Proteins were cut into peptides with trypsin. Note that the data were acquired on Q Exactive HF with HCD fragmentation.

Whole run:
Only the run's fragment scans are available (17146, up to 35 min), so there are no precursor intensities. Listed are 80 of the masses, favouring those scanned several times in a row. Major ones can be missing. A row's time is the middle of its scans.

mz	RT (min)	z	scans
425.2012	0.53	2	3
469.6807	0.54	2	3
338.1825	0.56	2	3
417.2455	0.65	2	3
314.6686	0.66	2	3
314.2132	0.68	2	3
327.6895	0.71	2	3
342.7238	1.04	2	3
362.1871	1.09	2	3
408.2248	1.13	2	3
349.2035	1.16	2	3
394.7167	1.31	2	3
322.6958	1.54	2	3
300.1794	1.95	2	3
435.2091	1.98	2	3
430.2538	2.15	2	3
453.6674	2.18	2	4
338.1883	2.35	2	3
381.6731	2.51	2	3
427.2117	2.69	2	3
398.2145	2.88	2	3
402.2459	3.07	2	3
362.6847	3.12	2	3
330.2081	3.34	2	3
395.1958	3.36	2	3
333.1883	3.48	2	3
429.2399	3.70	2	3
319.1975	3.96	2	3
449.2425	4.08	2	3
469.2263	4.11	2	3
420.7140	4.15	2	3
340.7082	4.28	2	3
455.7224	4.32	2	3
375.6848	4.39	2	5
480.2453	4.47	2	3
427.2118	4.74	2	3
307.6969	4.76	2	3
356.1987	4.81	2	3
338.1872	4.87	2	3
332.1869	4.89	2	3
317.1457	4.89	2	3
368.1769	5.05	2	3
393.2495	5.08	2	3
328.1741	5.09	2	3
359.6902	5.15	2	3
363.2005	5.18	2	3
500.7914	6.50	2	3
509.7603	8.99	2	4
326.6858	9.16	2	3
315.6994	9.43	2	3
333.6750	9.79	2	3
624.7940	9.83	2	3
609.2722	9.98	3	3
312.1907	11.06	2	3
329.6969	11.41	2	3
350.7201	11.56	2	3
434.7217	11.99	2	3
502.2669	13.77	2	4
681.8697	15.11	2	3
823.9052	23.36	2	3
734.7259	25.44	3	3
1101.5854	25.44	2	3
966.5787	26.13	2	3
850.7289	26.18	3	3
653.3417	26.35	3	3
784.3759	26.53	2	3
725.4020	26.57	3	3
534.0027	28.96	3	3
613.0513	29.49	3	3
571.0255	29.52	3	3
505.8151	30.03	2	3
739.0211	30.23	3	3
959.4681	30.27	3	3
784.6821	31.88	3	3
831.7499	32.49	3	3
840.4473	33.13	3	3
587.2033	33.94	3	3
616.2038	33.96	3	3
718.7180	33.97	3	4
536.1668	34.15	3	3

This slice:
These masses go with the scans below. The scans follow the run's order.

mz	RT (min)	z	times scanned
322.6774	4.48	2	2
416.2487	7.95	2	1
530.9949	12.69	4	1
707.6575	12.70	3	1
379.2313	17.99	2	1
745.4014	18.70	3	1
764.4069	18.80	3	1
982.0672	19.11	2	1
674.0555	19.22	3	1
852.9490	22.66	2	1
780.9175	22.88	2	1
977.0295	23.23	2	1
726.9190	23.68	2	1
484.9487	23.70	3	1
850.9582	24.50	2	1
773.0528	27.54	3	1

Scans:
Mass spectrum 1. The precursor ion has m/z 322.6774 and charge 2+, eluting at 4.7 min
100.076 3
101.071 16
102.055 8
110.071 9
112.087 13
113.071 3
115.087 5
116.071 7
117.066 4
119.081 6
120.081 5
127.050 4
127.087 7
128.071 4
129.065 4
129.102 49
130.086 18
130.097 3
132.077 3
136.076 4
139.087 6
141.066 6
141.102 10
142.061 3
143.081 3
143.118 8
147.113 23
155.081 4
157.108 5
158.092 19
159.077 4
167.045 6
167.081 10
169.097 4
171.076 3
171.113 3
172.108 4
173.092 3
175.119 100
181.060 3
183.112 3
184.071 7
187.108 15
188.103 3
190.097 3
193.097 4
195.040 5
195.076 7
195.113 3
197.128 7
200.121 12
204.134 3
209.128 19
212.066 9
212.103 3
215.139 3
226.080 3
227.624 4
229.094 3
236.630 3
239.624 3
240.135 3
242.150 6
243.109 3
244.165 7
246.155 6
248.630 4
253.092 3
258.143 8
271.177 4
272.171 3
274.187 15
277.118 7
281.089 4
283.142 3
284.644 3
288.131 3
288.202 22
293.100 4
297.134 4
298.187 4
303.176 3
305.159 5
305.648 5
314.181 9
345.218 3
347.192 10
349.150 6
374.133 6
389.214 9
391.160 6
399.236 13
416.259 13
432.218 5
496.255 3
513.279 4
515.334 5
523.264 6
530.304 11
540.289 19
Peptide: no peptide assigned

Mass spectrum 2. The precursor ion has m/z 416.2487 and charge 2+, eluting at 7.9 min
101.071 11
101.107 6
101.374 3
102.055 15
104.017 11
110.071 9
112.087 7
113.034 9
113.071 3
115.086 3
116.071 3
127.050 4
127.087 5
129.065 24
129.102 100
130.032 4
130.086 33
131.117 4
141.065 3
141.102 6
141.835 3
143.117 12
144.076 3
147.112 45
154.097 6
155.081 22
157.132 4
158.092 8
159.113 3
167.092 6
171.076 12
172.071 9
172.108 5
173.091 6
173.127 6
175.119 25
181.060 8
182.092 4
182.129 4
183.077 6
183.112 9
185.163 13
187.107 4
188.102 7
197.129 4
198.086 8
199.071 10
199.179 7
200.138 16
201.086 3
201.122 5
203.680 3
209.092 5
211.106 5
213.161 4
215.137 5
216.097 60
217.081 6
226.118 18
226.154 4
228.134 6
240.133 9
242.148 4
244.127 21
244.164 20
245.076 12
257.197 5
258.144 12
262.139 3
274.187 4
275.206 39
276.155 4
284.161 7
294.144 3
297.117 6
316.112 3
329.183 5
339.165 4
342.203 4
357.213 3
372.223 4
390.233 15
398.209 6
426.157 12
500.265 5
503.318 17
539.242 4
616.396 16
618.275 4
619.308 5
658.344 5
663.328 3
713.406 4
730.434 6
Peptide: TNIIDKK
Est. probability: 50%
Competing matches: TNILDKK - 50%
Explained peaks under the best match:
| m/z | ion |
|---|---|
| 101.107 | K immonium |
| 129.102 | y1-H2O |
| 130.086 | y1-NH3 |
| 147.112 | y1 |
| 188.102 | a2 |
| 198.086 | b2-H2O |
| 199.071 | b2-NH3 |
| 216.097 | b2 |
| 257.197 | y2-H2O |
| 275.206 | y2 |
| 329.183 | b3 |
| 342.203 | int(IID) |
| 357.213 | y6-NH3++ |
| 372.223 | y3-H2O |
| 390.233 | y3 |
| 503.318 | y4 |
| 616.396 | y5 |
| 730.434 | y6 |

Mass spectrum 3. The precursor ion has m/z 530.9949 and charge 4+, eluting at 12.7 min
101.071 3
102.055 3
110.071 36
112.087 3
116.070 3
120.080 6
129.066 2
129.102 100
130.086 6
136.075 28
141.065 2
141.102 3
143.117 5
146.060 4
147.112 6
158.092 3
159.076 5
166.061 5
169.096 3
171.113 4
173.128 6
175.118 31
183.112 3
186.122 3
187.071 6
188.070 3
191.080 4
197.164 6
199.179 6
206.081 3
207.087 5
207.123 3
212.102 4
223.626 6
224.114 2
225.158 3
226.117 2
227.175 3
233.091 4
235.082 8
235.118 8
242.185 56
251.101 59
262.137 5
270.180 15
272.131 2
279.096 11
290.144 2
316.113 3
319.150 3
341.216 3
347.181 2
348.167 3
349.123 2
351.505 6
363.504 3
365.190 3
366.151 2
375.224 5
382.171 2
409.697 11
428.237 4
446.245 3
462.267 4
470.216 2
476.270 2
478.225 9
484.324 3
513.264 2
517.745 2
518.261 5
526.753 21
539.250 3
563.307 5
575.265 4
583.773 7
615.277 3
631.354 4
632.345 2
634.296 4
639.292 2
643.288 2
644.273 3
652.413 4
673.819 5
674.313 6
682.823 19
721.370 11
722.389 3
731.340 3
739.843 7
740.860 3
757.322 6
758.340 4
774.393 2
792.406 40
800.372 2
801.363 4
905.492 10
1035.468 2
Peptide: DYLNHNPTNPHWADRDR
Est. probability: 99%
Competing matches: none close
Explained peaks:
| m/z | ion |
|---|---|
| 110.071 | H immonium |
| 112.087 | R-NH3 immonium |
| 136.075 | Y immonium |
| 158.092 | y1-NH3 |
| 159.076 | int(AD-CO) |
| 175.118 | y1 |
| 187.071 | int(AD) |
| 207.123 | int(PH-CO) |
| 212.102 | int(NP) |
| 223.626 | y3++ |
| 235.118 | int(PH) |
| 251.101 | a2 |
| 272.131 | y2-H2O |
| 279.096 | b2 |
| 290.144 | y2 |
| 319.150 | y7+++ |
| 351.505 | y8+++ |
| 365.190 | int(LNH) |
| 366.151 | int(NHN) |
| 409.697 | y6++ |
| 428.237 | y3-H2O |
| 446.245 | y3 |
| 517.745 | y8-H2O++ |
| 526.753 | y8++ |
| 539.250 | y13+++ |
| 575.265 | y9-NH3++ |
| 615.277 | y5-NH3 |
| 634.296 | y10++ |
| 643.288 | b5 |
| 673.819 | y11-H2O++ |
| 674.313 | y11-NH3++ |
| 682.823 | y11++ |
| 731.340 | y12-NH3++ |
| 739.843 | y12++ |
| 757.322 | b6 |
| 800.372 | y6-H2O |
| 801.363 | y6-NH3 |
| 1035.468 | y8-NH3 |

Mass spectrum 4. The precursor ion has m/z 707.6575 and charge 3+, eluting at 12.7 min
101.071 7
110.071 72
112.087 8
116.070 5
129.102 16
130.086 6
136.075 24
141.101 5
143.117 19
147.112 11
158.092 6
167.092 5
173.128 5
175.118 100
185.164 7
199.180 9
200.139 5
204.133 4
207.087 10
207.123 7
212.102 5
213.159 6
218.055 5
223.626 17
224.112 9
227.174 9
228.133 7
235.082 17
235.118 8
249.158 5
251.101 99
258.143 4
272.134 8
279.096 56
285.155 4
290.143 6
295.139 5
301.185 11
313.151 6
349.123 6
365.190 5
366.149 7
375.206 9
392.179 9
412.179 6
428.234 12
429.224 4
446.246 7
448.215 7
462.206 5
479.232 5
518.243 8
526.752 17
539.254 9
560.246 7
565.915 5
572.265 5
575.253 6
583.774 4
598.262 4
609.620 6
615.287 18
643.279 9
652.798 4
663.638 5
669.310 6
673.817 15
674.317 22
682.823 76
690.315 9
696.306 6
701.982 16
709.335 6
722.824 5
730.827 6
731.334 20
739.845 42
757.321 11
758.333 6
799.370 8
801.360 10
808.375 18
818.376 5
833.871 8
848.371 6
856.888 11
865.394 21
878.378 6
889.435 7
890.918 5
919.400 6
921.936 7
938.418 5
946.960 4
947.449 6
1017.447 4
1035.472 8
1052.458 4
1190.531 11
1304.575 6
The same neutral mass as scan 3, in a different charge state and at about the same time. The peaks in common include that scan's b6, y1, y2, y3, y3++, y8++, y11++ and y12++.
Peptide: DYLNHNPTNPHWADRDR
Est. probability: 99%
Competing matches: none close
Explained peaks:
| m/z | ion |
|---|---|
| 110.071 | H immonium |
| 112.087 | R-NH3 immonium |
| 136.075 | Y immonium |
| 158.092 | y1-NH3 |
| 175.118 | y1 |
| 200.139 | int(LN-CO) |
| 207.123 | int(PH-CO) |
| 212.102 | int(NP) |
| 223.626 | y3++ |
| 228.133 | int(LN) |
| 235.118 | int(PH) |
| 251.101 | a2 |
| 272.134 | y2-H2O |
| 279.096 | b2 |
| 290.143 | y2 |
| 295.139 | int(NPT-H2O) |
| 313.151 | int(NPT) |
| 365.190 | int(LNH) |
| 366.149 | int(NHN) |
| 392.179 | b3 |
| 428.234 | y3-H2O |
| 446.246 | y3 |
| 479.232 | int(LNHN) |
| 518.243 | y8-NH3++ |
| 526.752 | y8++ |
| 575.253 | b10-NH3++ |
| 615.287 | y5-NH3 |
| 643.279 | b5 |
| 669.310 | y16+++ |
| 673.817 | y11-H2O++ |
| 674.317 | y11-NH3++ |
| 682.823 | y11++ |
| 701.982 | prec-NH3+++ |
| 731.334 | y12-NH3++ |
| 739.845 | y12++ |
| 757.321 | b6 |
| 799.370 | y13-H2O++ |
| 801.360 | y6-NH3 |
| 808.375 | y13++ |
| 856.888 | y14-NH3++ |
| 865.394 | y14++ |
| 921.936 | y15++ |
| 1035.472 | y8-NH3 |

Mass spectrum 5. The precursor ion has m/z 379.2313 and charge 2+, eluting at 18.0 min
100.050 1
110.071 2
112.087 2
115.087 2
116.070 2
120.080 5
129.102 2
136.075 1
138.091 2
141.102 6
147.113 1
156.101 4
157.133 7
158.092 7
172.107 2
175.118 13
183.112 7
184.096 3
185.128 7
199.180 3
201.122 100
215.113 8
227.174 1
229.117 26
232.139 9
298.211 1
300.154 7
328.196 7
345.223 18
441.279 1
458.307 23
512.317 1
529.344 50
Peptide: DLALLGR
Est. probability: 80%
Competing matches: none close
Explained peaks:
| m/z | ion |
|---|---|
| 112.087 | R-NH3 immonium |
| 157.133 | int(LA-CO) |
| 158.092 | y1-NH3 |
| 175.118 | y1 |
| 185.128 | int(LA) |
| 199.180 | int(LL-CO) |
| 201.122 | a2 |
| 215.113 | y2-NH3 |
| 227.174 | int(LL) |
| 229.117 | b2 |
| 232.139 | y2 |
| 298.211 | int(LAL) |
| 300.154 | b3 |
| 328.196 | y3-NH3 |
| 345.223 | y3 |
| 441.279 | y4-NH3 |
| 458.307 | y4 |
| 512.317 | y5-NH3 |
| 529.344 | y5 |

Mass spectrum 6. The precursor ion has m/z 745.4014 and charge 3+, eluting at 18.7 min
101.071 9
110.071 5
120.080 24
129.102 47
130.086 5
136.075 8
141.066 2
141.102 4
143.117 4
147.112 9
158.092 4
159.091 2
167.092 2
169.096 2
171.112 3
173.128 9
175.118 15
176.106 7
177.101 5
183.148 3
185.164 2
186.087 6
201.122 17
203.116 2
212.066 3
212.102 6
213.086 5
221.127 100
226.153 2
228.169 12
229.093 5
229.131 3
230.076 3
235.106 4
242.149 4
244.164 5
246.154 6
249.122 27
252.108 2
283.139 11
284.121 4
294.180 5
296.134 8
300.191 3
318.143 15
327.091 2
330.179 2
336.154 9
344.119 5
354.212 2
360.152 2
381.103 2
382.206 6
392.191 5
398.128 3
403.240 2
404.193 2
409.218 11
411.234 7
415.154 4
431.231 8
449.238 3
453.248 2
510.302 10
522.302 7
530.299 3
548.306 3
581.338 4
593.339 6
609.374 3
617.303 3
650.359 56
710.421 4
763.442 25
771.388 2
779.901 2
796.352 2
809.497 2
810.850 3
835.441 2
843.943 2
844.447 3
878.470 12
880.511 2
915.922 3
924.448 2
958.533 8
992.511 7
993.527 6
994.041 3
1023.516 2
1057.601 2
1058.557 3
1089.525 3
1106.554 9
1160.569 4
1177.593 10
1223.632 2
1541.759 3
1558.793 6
Peptide: TFSIVKPNAVANNDIGAIYAR
Est. probability: 99%
Competing matches: none close
Explained peaks:
| m/z | ion |
|---|---|
| 120.080 | F immonium |
| 136.075 | Y immonium |
| 143.117 | int(AV-CO) |
| 158.092 | y1-NH3 |
| 171.112 | int(AV) |
| 173.128 | int(SI-CO) |
| 175.118 | y1 |
| 186.087 | int(NA) |
| 201.122 | int(SI) |
| 212.102 | int(PN) |
| 221.127 | a2 |
| 226.153 | int(KP) |
| 228.169 | int(VK) |
| 229.093 | int(NN) |
| 229.131 | y2-NH3 |
| 230.076 | int(ND) |
| 235.106 | int(FS) |
| 242.149 | int(AVA) |
| 246.154 | y2 |
| 249.122 | b2 |
| 283.139 | int(PNA) |
| 300.191 | int(SIV) |
| 318.143 | b3-H2O |
| 336.154 | b3 |
| 344.119 | int(NND) |
| 382.206 | int(PNAV) |
| 392.191 | y3-NH3 |
| 409.218 | y3 |
| 411.234 | int(KPNA) |
| 415.154 | int(ANND) |
| 431.231 | b4-H2O |
| 449.238 | b4 |
| 522.302 | y4 |
| 530.299 | b5-H2O |
| 548.306 | b5 |
| 593.339 | y5 |
| 650.359 | y6 |
| 763.442 | y7 |
| 771.388 | y15-NH3++ |
| 779.901 | y15++ |
| 843.943 | y16++ |
| 844.447 | y16++ 13C |
| 878.470 | y8 |
| 958.533 | b9 |
| 992.511 | y9 |
| 1057.601 | b10 |
| 1058.557 | y20-NH3++ |
| 1089.525 | y10-NH3 |
| 1106.554 | y10 |
| 1160.569 | y11-NH3 |
| 1177.593 | y11 |
| 1541.759 | y15-NH3 |
| 1558.793 | y15 |

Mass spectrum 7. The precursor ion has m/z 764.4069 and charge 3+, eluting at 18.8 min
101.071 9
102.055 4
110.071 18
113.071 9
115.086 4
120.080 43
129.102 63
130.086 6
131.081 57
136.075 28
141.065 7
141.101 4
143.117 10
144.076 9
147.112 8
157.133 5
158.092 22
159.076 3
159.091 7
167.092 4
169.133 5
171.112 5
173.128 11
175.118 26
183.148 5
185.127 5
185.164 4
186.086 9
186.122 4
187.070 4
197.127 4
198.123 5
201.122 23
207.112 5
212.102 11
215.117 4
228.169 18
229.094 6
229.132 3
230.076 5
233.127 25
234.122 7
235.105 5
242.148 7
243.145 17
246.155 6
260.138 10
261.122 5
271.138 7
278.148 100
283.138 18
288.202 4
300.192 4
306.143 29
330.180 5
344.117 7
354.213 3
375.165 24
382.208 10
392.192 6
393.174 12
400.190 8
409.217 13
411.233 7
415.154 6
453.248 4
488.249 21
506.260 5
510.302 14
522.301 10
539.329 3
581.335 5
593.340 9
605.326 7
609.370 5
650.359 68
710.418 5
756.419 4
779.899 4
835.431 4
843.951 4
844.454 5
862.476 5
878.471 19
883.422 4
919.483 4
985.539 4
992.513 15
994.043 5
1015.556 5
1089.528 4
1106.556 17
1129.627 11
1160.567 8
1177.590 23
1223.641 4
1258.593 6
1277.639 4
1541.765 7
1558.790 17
Against scan 6, this peptide measures about 57.02 Da heavier. Shared peaks include that scan's y6, y8, y9, y10, y11, y15, y15++ and y16++. Shifted by that mass: scan 6's b2 to 306.143, b3 to 393.174, b4 to 506.260, b5 to 605.326, b9 to 1015.556.
Peptide: [Carbamidomethyl]-TFSIVKPNAVANNDIGAIYAR
Est. probability: 90%
Competing matches: none close
Explained peaks:
| m/z | ion |
|---|---|
| 120.080 | F immonium |
| 131.081 | a1 |
| 136.075 | Y immonium |
| 143.117 | int(AV-CO) |
| 157.133 | int(AI-CO) |
| 158.092 | y1-NH3 |
| 159.076 | b1 |
| 171.112 | int(AV) |
| 173.128 | int(SI-CO) |
| 175.118 | y1 |
| 185.127 | int(AI) |
| 186.086 | int(NA) |
| 201.122 | int(SI) |
| 207.112 | int(FS-CO) |
| 212.102 | int(PN) |
| 228.169 | int(VK) |
| 229.094 | int(NN) |
| 230.076 | int(ND) |
| 235.105 | int(FS) |
| 242.148 | int(AVA) |
| 246.155 | y2 |
| 278.148 | a2 |
| 283.138 | int(PNA) |
| 300.192 | int(SIV) |
| 306.143 | b2 |
| 344.117 | int(NND) |
| 375.165 | b3-H2O |
| 382.208 | int(PNAV) |
| 392.192 | y3-NH3 |
| 393.174 | b3 |
| 409.217 | y3 |
| 411.233 | int(KPNA) |
| 415.154 | int(ANND) |
| 488.249 | b4-H2O |
| 506.260 | b4 |
| 522.301 | y4 |
| 593.340 | y5 |
| 605.326 | b5 |
| 650.359 | y6 |
| 779.899 | y15++ |
| 835.431 | y16-NH3++ |
| 843.951 | y16++ |
| 844.454 | y16++ 13C |
| 878.471 | y8 |
| 992.513 | y9 |
| 1015.556 | b9 |
| 1089.528 | y10-NH3 |
| 1106.556 | y10 |
| 1160.567 | y11-NH3 |
| 1177.590 | y11 |
| 1541.765 | y15-NH3 |
| 1558.790 | y15 |

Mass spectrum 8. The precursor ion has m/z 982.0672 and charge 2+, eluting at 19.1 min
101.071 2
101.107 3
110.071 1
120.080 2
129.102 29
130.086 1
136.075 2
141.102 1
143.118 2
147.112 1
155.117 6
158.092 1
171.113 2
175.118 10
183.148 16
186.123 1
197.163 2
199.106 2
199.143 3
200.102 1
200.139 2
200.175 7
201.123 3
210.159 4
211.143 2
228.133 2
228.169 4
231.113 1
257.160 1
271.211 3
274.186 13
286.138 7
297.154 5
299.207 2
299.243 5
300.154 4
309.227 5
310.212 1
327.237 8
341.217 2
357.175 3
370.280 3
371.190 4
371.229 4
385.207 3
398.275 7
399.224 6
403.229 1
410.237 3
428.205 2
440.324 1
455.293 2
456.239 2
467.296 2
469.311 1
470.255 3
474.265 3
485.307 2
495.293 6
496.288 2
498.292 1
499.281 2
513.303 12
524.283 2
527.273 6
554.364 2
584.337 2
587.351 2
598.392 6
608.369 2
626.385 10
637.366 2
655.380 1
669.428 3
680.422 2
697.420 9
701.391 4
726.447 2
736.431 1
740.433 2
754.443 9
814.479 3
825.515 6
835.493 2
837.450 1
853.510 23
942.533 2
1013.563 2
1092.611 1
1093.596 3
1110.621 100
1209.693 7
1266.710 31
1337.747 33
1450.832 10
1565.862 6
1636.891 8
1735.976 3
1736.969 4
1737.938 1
Peptide: KVVADIAGVPAQINIAEVR
Est. probability: 99%
Competing matches: none close
Explained peaks:
| m/z | ion |
|---|---|
| 101.071 | Q immonium |
| 101.107 | a1 |
| 143.118 | int(VA-CO) |
| 158.092 | y1-NH3 |
| 171.113 | int(VA) |
| 175.118 | y1 |
| 199.143 | int(VV) |
| 200.102 | int(AQ) |
| 200.139 | int(IN-CO) |
| 200.175 | a2 |
| 210.159 | b2-H2O |
| 211.143 | b2-NH3 |
| 228.133 | int(IN) |
| 228.169 | b2 |
| 257.160 | y2-NH3 |
| 274.186 | y2 |
| 286.138 | int(VAD) |
| 297.154 | int(PAQ) |
| 299.243 | a3 |
| 300.154 | int(ADI) |
| 309.227 | b3-H2O |
| 310.212 | b3-NH3 |
| 327.237 | b3 |
| 341.217 | int(INI) |
| 357.175 | int(DIAG) |
| 370.280 | a4 |
| 371.190 | int(ADIA) |
| 385.207 | int(VVAD) |
| 398.275 | b4 |
| 399.224 | int(VADI) |
| 403.229 | y3 |
| 410.237 | int(PAQI) |
| 474.265 | y4 |
| 485.307 | a5 |
| 495.293 | b5-H2O |
| 513.303 | b5 |
| 524.283 | int(PAQIN) |
| 587.351 | y5 |
| 598.392 | a6 |
| 608.369 | b6-H2O |
| 626.385 | b6 |
| 637.366 | int(PAQINI) |
| 669.428 | a7 |
| 697.420 | b7 |
| 701.391 | y6 |
| 726.447 | a8 |
| 736.431 | b8-H2O |
| 754.443 | b8 |
| 814.479 | y7 |
| 825.515 | a9 |
| 835.493 | b9-H2O |
| 853.510 | b9 |
| 942.533 | y8 |
| 1013.563 | y9 |
| 1092.611 | y10-H2O |
| 1093.596 | y10-NH3 |
| 1110.621 | y10 |
| 1209.693 | y11 |
| 1266.710 | y12 |
| 1337.747 | y13 |
| 1450.832 | y14 |
| 1565.862 | y15 |
| 1636.891 | y16 |
| 1735.976 | y17 |
| 1736.969 | y17 13C |

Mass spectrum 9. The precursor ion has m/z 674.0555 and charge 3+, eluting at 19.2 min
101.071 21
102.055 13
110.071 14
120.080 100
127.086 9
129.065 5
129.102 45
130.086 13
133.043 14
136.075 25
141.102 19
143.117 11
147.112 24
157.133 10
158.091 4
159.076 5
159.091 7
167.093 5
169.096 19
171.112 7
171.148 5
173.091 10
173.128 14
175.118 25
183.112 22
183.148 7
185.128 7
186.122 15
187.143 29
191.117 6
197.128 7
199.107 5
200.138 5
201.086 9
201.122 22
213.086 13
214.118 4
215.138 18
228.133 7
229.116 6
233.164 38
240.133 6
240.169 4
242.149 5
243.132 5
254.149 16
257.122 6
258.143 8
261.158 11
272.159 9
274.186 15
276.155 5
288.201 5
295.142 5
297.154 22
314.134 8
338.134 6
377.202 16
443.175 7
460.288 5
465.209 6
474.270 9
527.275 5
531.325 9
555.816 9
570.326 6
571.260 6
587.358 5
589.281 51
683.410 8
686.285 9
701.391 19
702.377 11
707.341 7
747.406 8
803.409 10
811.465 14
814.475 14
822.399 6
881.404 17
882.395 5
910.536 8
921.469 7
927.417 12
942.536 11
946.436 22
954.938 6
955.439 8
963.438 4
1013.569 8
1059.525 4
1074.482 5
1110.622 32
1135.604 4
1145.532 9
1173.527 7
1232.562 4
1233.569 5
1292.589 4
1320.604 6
Against scan 8, the neutral mass is about 57.02 Da heavier. Recurring here: scan 8's y1, y2, y4, y6, y7, y8, y9 and y10. Moved by the same mass: that scan's b5 to 570.326, b6 to 683.410, b8 to 811.465, b9 to 910.536.
Peptide: [Carbamidomethyl]-KVVADIAGVPAQINIAEVR
Est. probability: 55%
Competing matches: K[Carbamidomethyl]VVADIAGVPAQINIAEVR - 10%; KVVAD[Carbamidomethyl]IAGVPAQINIAEVR - 5%
Explained peaks under the best match:
| m/z | ion |
|---|---|
| 101.071 | Q immonium |
| 102.055 | E immonium |
| 158.091 | y1-NH3 |
| 175.118 | y1 |
| 186.122 | b1 |
| 274.186 | y2 |
| 474.270 | y4 |
| 555.816 | y10++ |
| 570.326 | b5 |
| 683.410 | b6 |
| 701.391 | y6 |
| 811.465 | b8 |
| 814.475 | y7 |
| 910.536 | b9 |
| 942.536 | y8 |
| 1013.569 | y9 |
| 1110.622 | y10 |

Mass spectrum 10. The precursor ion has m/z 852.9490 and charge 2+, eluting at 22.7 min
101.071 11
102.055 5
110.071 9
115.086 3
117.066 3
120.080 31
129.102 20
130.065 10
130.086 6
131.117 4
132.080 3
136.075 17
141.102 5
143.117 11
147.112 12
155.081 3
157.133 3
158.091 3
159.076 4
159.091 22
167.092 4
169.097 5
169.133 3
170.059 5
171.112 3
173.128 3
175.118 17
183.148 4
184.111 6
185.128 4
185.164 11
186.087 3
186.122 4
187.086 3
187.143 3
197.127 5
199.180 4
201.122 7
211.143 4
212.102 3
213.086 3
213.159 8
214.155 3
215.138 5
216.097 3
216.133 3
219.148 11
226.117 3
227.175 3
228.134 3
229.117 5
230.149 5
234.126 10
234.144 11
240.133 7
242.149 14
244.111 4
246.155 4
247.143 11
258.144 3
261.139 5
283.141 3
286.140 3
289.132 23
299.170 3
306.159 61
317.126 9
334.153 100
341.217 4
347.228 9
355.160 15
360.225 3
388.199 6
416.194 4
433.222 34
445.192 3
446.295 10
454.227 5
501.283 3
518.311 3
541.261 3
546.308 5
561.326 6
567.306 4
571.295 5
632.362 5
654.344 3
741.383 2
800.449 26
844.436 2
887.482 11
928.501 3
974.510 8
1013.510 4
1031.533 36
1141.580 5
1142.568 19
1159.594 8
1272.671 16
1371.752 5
Peptide: WFVLQGSSPAADVLSK
Est. probability: 99%
Competing matches: none close
Explained peaks:
| m/z | ion |
|---|---|
| 101.071 | Q immonium |
| 120.080 | F immonium |
| 129.102 | y1-H2O |
| 130.086 | y1-NH3 |
| 141.102 | int(PA-CO) |
| 147.112 | y1 |
| 158.091 | int(QG-CO) |
| 159.091 | W immonium |
| 169.097 | int(PA) |
| 173.128 | int(LS-CO) |
| 185.164 | int(VL-CO) |
| 186.087 | int(QG) |
| 201.122 | int(LS) |
| 213.159 | int(VL) |
| 214.155 | int(LQ-CO) |
| 216.133 | y2-H2O |
| 219.148 | int(FV-CO) |
| 234.144 | y2 |
| 240.133 | int(PAA) |
| 242.149 | int(LQ) |
| 247.143 | int(FV) |
| 286.140 | int(ADV) |
| 299.170 | int(LQG) |
| 306.159 | a2 |
| 334.153 | b2 |
| 341.217 | int(VLQ) |
| 347.228 | y3 |
| 355.160 | int(PAAD) |
| 360.225 | int(FVL) |
| 433.222 | b3 |
| 446.295 | y4 |
| 454.227 | int(PAADV) |
| 518.311 | a4 |
| 546.308 | b4 |
| 561.326 | y5 |
| 571.295 | y12-H2O++ |
| 632.362 | y6 |
| 800.449 | y8 |
| 844.436 | prec-NH3++ |
| 887.482 | y9 |
| 974.510 | y10 |
| 1013.510 | y11-H2O |
| 1031.533 | y11 |
| 1141.580 | y12-H2O |
| 1142.568 | y12-NH3 |
| 1159.594 | y12 |
| 1272.671 | y13 |
| 1371.752 | y14 |

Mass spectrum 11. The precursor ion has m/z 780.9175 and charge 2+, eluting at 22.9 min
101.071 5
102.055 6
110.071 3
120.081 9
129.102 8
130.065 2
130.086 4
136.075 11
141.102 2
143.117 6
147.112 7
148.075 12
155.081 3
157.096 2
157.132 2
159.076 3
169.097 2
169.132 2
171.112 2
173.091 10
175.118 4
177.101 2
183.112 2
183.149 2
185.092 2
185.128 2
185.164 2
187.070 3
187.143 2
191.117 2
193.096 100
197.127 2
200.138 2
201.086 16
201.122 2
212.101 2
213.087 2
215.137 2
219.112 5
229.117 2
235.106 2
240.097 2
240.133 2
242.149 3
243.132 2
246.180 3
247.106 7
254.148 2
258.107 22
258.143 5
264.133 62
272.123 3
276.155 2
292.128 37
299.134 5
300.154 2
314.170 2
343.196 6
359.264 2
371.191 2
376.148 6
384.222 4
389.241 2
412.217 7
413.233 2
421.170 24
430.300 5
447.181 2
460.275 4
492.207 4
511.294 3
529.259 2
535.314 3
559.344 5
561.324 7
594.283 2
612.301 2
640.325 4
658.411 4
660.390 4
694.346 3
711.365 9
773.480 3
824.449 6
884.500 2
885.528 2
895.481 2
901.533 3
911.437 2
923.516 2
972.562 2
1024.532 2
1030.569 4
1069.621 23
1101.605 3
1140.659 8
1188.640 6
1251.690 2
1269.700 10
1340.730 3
Peptide: [Carbamidomethyl]-YAEAPSNIVEALVK
Est. probability: 85%
Competing matches: none close
Explained peaks:
| m/z | ion |
|---|---|
| 102.055 | E immonium |
| 129.102 | y1-H2O |
| 130.086 | y1-NH3 |
| 136.075 | Y immonium |
| 141.102 | int(AP-CO) |
| 147.112 | y1 |
| 157.096 | int(PS-CO) |
| 157.132 | int(AL-CO) |
| 169.097 | int(AP) |
| 173.091 | int(AE-CO) |
| 185.092 | int(PS) |
| 185.128 | int(AL) |
| 193.096 | a1 |
| 201.086 | int(AE) |
| 201.122 | int(VE-CO) |
| 229.117 | int(VE) |
| 246.180 | y2 |
| 264.133 | a2 |
| 272.123 | int(AEA) |
| 292.128 | b2 |
| 299.134 | int(PSN) |
| 300.154 | int(VEA) |
| 314.170 | int(EAL) |
| 359.264 | y3 |
| 412.217 | int(PSNI) |
| 421.170 | b3 |
| 430.300 | y4 |
| 492.207 | b4 |
| 535.314 | y10++ |
| 559.344 | y5 |
| 640.325 | int(PSNIVE) |
| 658.411 | y6 |
| 885.528 | y8 |
| 972.562 | y9 |
| 1069.621 | y10 |
| 1140.659 | y11 |
| 1251.690 | y12-H2O |
| 1269.700 | y12 |
| 1340.730 | y13 |

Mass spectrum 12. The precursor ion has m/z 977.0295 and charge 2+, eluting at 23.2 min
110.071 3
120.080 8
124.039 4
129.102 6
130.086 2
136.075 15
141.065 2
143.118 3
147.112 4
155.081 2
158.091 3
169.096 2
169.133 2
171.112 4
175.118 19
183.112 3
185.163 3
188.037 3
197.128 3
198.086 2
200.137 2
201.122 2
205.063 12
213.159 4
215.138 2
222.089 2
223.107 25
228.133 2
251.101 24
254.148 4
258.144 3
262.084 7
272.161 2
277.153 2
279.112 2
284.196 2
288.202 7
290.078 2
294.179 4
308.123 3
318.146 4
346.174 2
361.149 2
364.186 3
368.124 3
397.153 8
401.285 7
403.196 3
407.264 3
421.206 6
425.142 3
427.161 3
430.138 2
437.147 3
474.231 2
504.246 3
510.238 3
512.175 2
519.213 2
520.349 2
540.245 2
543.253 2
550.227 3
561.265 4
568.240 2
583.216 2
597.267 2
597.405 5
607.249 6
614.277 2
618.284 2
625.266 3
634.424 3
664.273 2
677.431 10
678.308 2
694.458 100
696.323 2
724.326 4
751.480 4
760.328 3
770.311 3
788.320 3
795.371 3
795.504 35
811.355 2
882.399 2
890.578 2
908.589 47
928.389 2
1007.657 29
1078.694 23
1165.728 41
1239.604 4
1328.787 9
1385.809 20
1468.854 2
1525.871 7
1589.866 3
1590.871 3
Peptide: SYIGM[Oxidation]GYSAVLTPPVILR
Est. probability: 99%
Competing matches: none close
Explained peaks:
| m/z | ion |
|---|---|
| 136.075 | Y immonium |
| 143.118 | int(IG-CO) |
| 158.091 | y1-NH3 |
| 169.133 | int(PV-CO) |
| 171.112 | int(IG) |
| 175.118 | y1 |
| 185.163 | int(VL-CO) |
| 197.128 | int(PV) |
| 205.063 | int(GM[Oxidation]) |
| 213.159 | int(VL) |
| 215.138 | int(LT) |
| 223.107 | a2 |
| 251.101 | b2 |
| 258.144 | int(SAV) |
| 262.084 | int(GM[Oxidation]G) |
| 277.153 | int(YI) |
| 284.196 | int(AVL) |
| 288.202 | y2 |
| 294.179 | int(PPV) |
| 308.123 | int(GYS) |
| 318.146 | int(IGM[Oxidation]) |
| 346.174 | b3-H2O |
| 364.186 | b3 |
| 368.124 | int(M[Oxidation]GY) |
| 401.285 | y3 |
| 403.196 | b4-H2O |
| 407.264 | int(PPVI) |
| 421.206 | b4 |
| 504.246 | b5-CH4SO |
| 520.349 | int(PPVIL) |
| 540.245 | a5 |
| 550.227 | b5-H2O |
| 561.265 | b6-CH4SO |
| 568.240 | b5 |
| 597.267 | a6 |
| 597.405 | y5 |
| 607.249 | b6-H2O |
| 625.266 | b6 |
| 677.431 | y6-NH3 |
| 694.458 | y6 |
| 724.326 | b7-CH4SO |
| 760.328 | a7 |
| 770.311 | b7-H2O |
| 788.320 | b7 |
| 795.504 | y7 |
| 811.355 | b8-CH4SO |
| 882.399 | b9-CH4SO |
| 890.578 | y8-H2O |
| 908.589 | y8 |
| 928.389 | b9-H2O |
| 1007.657 | y9 |
| 1078.694 | y10 |
| 1165.728 | y11 |
| 1328.787 | y12 |
| 1385.809 | y13 |
| 1468.854 | y14-CH4SO |
| 1525.871 | y15-CH4SO |
| 1589.866 | y15 |
| 1590.871 | y15 13C |

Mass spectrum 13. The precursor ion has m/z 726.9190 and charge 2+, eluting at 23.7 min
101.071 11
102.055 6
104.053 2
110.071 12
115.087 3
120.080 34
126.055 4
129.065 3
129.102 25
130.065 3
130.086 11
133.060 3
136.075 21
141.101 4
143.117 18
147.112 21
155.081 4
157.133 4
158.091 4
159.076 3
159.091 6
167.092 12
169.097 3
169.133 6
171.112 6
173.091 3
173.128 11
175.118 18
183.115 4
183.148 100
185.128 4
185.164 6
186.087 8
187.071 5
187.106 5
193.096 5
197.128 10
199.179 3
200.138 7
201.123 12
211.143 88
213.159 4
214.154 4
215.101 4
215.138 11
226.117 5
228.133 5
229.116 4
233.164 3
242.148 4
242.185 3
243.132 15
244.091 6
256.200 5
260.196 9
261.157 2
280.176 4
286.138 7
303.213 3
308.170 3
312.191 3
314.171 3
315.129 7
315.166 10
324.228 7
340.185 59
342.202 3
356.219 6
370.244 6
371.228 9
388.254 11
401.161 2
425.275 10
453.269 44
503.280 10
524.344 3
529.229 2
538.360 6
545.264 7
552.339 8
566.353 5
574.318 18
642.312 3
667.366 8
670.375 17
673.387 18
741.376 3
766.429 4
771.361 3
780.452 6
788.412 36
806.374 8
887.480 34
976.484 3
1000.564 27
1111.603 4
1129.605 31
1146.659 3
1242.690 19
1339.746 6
Peptide: IPLELVDVADQLK
Est. probability: 99%
Competing matches: none close
Explained peaks:
| m/z | ion |
|---|---|
| 101.071 | Q immonium |
| 102.055 | E immonium |
| 129.102 | y1-H2O |
| 130.086 | y1-NH3 |
| 143.117 | int(VA-CO) |
| 147.112 | y1 |
| 159.076 | int(AD-CO) |
| 171.112 | int(VA) |
| 183.148 | a2 |
| 185.164 | int(LV-CO) |
| 187.071 | int(AD) |
| 187.106 | int(VD-CO) |
| 211.143 | b2 |
| 213.159 | int(LV) |
| 214.154 | int(QL-CO) |
| 215.101 | int(VD) |
| 215.138 | int(LE-CO) |
| 242.148 | int(QL) |
| 242.185 | y2-H2O |
| 243.132 | int(LE) |
| 244.091 | int(DQ) |
| 260.196 | y2 |
| 286.138 | int(DVA) |
| 314.171 | int(VDV) |
| 315.129 | int(ADQ) |
| 324.228 | b3 |
| 340.185 | int(PLE) |
| 342.202 | int(ELV) |
| 356.219 | int(LEL) |
| 370.244 | y3-H2O |
| 371.228 | y3-NH3 |
| 388.254 | y3 |
| 425.275 | a4 |
| 453.269 | b4 |
| 503.280 | y4 |
| 538.360 | a5 |
| 552.339 | int(PLELV) |
| 566.353 | b5 |
| 574.318 | y5 |
| 667.366 | int(PLELVD) |
| 670.375 | y12++ |
| 673.387 | y6 |
| 780.452 | b7 |
| 788.412 | y7 |
| 887.480 | y8 |
| 1000.564 | y9 |
| 1111.603 | y10-H2O |
| 1129.605 | y10 |
| 1242.690 | y11 |
| 1339.746 | y12 |

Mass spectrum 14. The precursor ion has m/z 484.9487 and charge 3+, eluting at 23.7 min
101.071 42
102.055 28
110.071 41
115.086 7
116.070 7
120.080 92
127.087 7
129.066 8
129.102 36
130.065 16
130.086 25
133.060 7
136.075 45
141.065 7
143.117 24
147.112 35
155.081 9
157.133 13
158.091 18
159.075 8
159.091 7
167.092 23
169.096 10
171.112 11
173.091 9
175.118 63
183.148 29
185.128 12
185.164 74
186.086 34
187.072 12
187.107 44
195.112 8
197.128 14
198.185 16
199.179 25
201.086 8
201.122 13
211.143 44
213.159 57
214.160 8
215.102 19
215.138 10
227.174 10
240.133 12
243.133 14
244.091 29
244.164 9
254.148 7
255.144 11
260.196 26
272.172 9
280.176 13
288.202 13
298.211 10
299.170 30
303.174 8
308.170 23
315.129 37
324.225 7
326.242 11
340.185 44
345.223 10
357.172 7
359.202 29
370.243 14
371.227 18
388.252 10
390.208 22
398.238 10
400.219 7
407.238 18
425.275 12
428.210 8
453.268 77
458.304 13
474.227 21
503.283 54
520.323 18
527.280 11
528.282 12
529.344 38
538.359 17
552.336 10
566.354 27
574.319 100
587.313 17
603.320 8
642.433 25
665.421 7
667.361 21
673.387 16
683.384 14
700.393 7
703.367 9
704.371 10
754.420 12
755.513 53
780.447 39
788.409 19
The same neutral mass as scan 13, in a different charge state and at about the same time. Recurring here: that scan's b7, y1, y2, y3, y4, y5, y6 and y7.
Peptide: IPLELVDVADQLK
Est. probability: 99%
Competing matches: none close
Explained peaks:
| m/z | ion |
|---|---|
| 101.071 | Q immonium |
| 102.055 | E immonium |
| 129.102 | y1-H2O |
| 130.086 | y1-NH3 |
| 147.112 | y1 |
| 183.148 | a2 |
| 211.143 | b2 |
| 260.196 | y2 |
| 315.129 | int(ADQ) |
| 324.225 | b3 |
| 340.185 | int(PLE) |
| 357.172 | int(DQL) |
| 370.243 | y3-H2O |
| 371.227 | y3-NH3 |
| 388.252 | y3 |
| 425.275 | a4 |
| 428.210 | int(ADQL) |
| 453.268 | b4 |
| 503.283 | y4 |
| 538.359 | a5 |
| 552.336 | int(PLELV) |
| 566.354 | b5 |
| 574.319 | y5 |
| 665.421 | b6 |
| 667.361 | int(PLELVD) |
| 673.387 | y6 |
| 780.447 | b7 |
| 788.409 | y7 |

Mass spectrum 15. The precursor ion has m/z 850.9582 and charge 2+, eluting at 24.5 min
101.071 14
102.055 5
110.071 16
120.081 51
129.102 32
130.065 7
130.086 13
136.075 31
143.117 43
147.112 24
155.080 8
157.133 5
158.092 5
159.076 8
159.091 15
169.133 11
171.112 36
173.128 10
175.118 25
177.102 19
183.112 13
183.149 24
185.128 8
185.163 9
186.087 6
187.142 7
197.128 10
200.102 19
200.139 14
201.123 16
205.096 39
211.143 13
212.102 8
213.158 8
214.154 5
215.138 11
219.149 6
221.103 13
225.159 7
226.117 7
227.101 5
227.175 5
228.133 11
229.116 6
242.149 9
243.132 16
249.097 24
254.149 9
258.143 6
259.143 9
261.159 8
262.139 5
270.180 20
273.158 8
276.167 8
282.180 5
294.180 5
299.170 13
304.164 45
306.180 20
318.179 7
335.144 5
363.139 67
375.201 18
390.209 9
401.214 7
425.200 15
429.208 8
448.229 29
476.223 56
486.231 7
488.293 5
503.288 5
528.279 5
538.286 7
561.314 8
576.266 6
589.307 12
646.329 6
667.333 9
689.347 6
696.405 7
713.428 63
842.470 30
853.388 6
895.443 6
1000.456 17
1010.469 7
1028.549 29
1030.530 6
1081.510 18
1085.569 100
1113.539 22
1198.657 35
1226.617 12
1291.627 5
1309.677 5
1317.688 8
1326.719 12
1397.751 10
Peptide: GFVAQLGWEPLLNTR
Est. probability: 99%
Competing matches: none close
Explained peaks:
| m/z | ion |
|---|---|
| 101.071 | Q immonium |
| 102.055 | E immonium |
| 120.081 | F immonium |
| 158.092 | y1-NH3 |
| 159.091 | W immonium |
| 175.118 | y1 |
| 177.102 | a2 |
| 205.096 | b2 |
| 276.167 | y2 |
| 299.170 | int(VAQ) |
| 304.164 | b3 |
| 318.179 | int(FVA) |
| 375.201 | b4 |
| 390.209 | y3 |
| 486.231 | b5-NH3 |
| 503.288 | y4 |
| 696.405 | y6-NH3 |
| 713.428 | y6 |
| 842.470 | y7 |
| 1028.549 | y8 |
| 1085.569 | y9 |
| 1198.657 | y10 |
| 1309.677 | y11-NH3 |
| 1326.719 | y11 |
| 1397.751 | y12 |

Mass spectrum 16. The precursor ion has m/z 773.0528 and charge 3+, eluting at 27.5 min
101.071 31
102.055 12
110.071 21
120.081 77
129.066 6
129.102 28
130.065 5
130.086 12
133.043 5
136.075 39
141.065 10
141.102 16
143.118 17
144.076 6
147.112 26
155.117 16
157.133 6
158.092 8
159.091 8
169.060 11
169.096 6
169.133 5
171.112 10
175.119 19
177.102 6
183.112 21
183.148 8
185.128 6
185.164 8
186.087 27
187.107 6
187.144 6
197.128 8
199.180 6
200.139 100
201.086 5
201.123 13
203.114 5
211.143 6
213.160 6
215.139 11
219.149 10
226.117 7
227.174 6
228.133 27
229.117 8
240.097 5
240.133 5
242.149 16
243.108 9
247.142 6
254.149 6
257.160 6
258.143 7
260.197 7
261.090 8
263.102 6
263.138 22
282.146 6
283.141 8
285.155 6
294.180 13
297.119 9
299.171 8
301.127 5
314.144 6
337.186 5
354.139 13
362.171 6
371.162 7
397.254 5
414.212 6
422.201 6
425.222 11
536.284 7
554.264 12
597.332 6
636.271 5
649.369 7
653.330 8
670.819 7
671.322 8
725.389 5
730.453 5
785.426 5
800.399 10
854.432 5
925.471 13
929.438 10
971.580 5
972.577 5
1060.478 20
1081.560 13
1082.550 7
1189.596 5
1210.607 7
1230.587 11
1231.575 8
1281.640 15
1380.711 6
Peptide: NIGGSVFDFVAEGVAEQAEHLK
Est. probability: 99%
Competing matches: none close
Explained peaks:
| m/z | ion |
|---|---|
| 101.071 | Q immonium |
| 102.055 | E immonium |
| 110.071 | H immonium |
| 120.081 | F immonium |
| 129.102 | y1-H2O |
| 130.086 | y1-NH3 |
| 147.112 | y1 |
| 200.139 | a2 |
| 228.133 | b2 |
| 257.160 | a3 |
| 260.197 | y2 |
| 285.155 | b3 |
| 299.171 | y5++ |
| 362.171 | int(VFD) |
| 397.254 | y3 |
| 597.332 | y5 |
| 725.389 | y6 |
| 854.432 | y7 |
| 925.471 | y8 |
| 1081.560 | y10 |
| 1210.607 | y11 |
| 1281.640 | y12 |
| 1380.711 | y13 |

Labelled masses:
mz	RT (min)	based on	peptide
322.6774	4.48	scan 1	unknown
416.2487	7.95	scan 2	TNIIDKK (I or L uncertain)
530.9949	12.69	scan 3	DYLNHNPTNPHWADRDR
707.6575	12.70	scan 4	DYLNHNPTNPHWADRDR
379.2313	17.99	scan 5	DLALLGR (uncertain)
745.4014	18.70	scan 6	TFSIVKPNAVANNDIGAIYAR
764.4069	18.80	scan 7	[Carbamidomethyl]-TFSIVKPNAVANNDIGAIYAR
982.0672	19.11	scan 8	KVVADIAGVPAQINIAEVR
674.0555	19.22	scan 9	[Carbamidomethyl]-KVVADIAGVPAQINIAEVR (uncertain)
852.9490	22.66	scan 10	WFVLQGSSPAADVLSK
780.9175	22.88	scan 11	[Carbamidomethyl]-YAEAPSNIVEALVK
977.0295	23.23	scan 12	SYIGM[Oxidation]GYSAVLTPPVILR
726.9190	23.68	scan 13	IPLELVDVADQLK
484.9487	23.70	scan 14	IPLELVDVADQLK
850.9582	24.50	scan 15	GFVAQLGWEPLLNTR
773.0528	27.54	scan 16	NIGGSVFDFVAEGVAEQAEHLK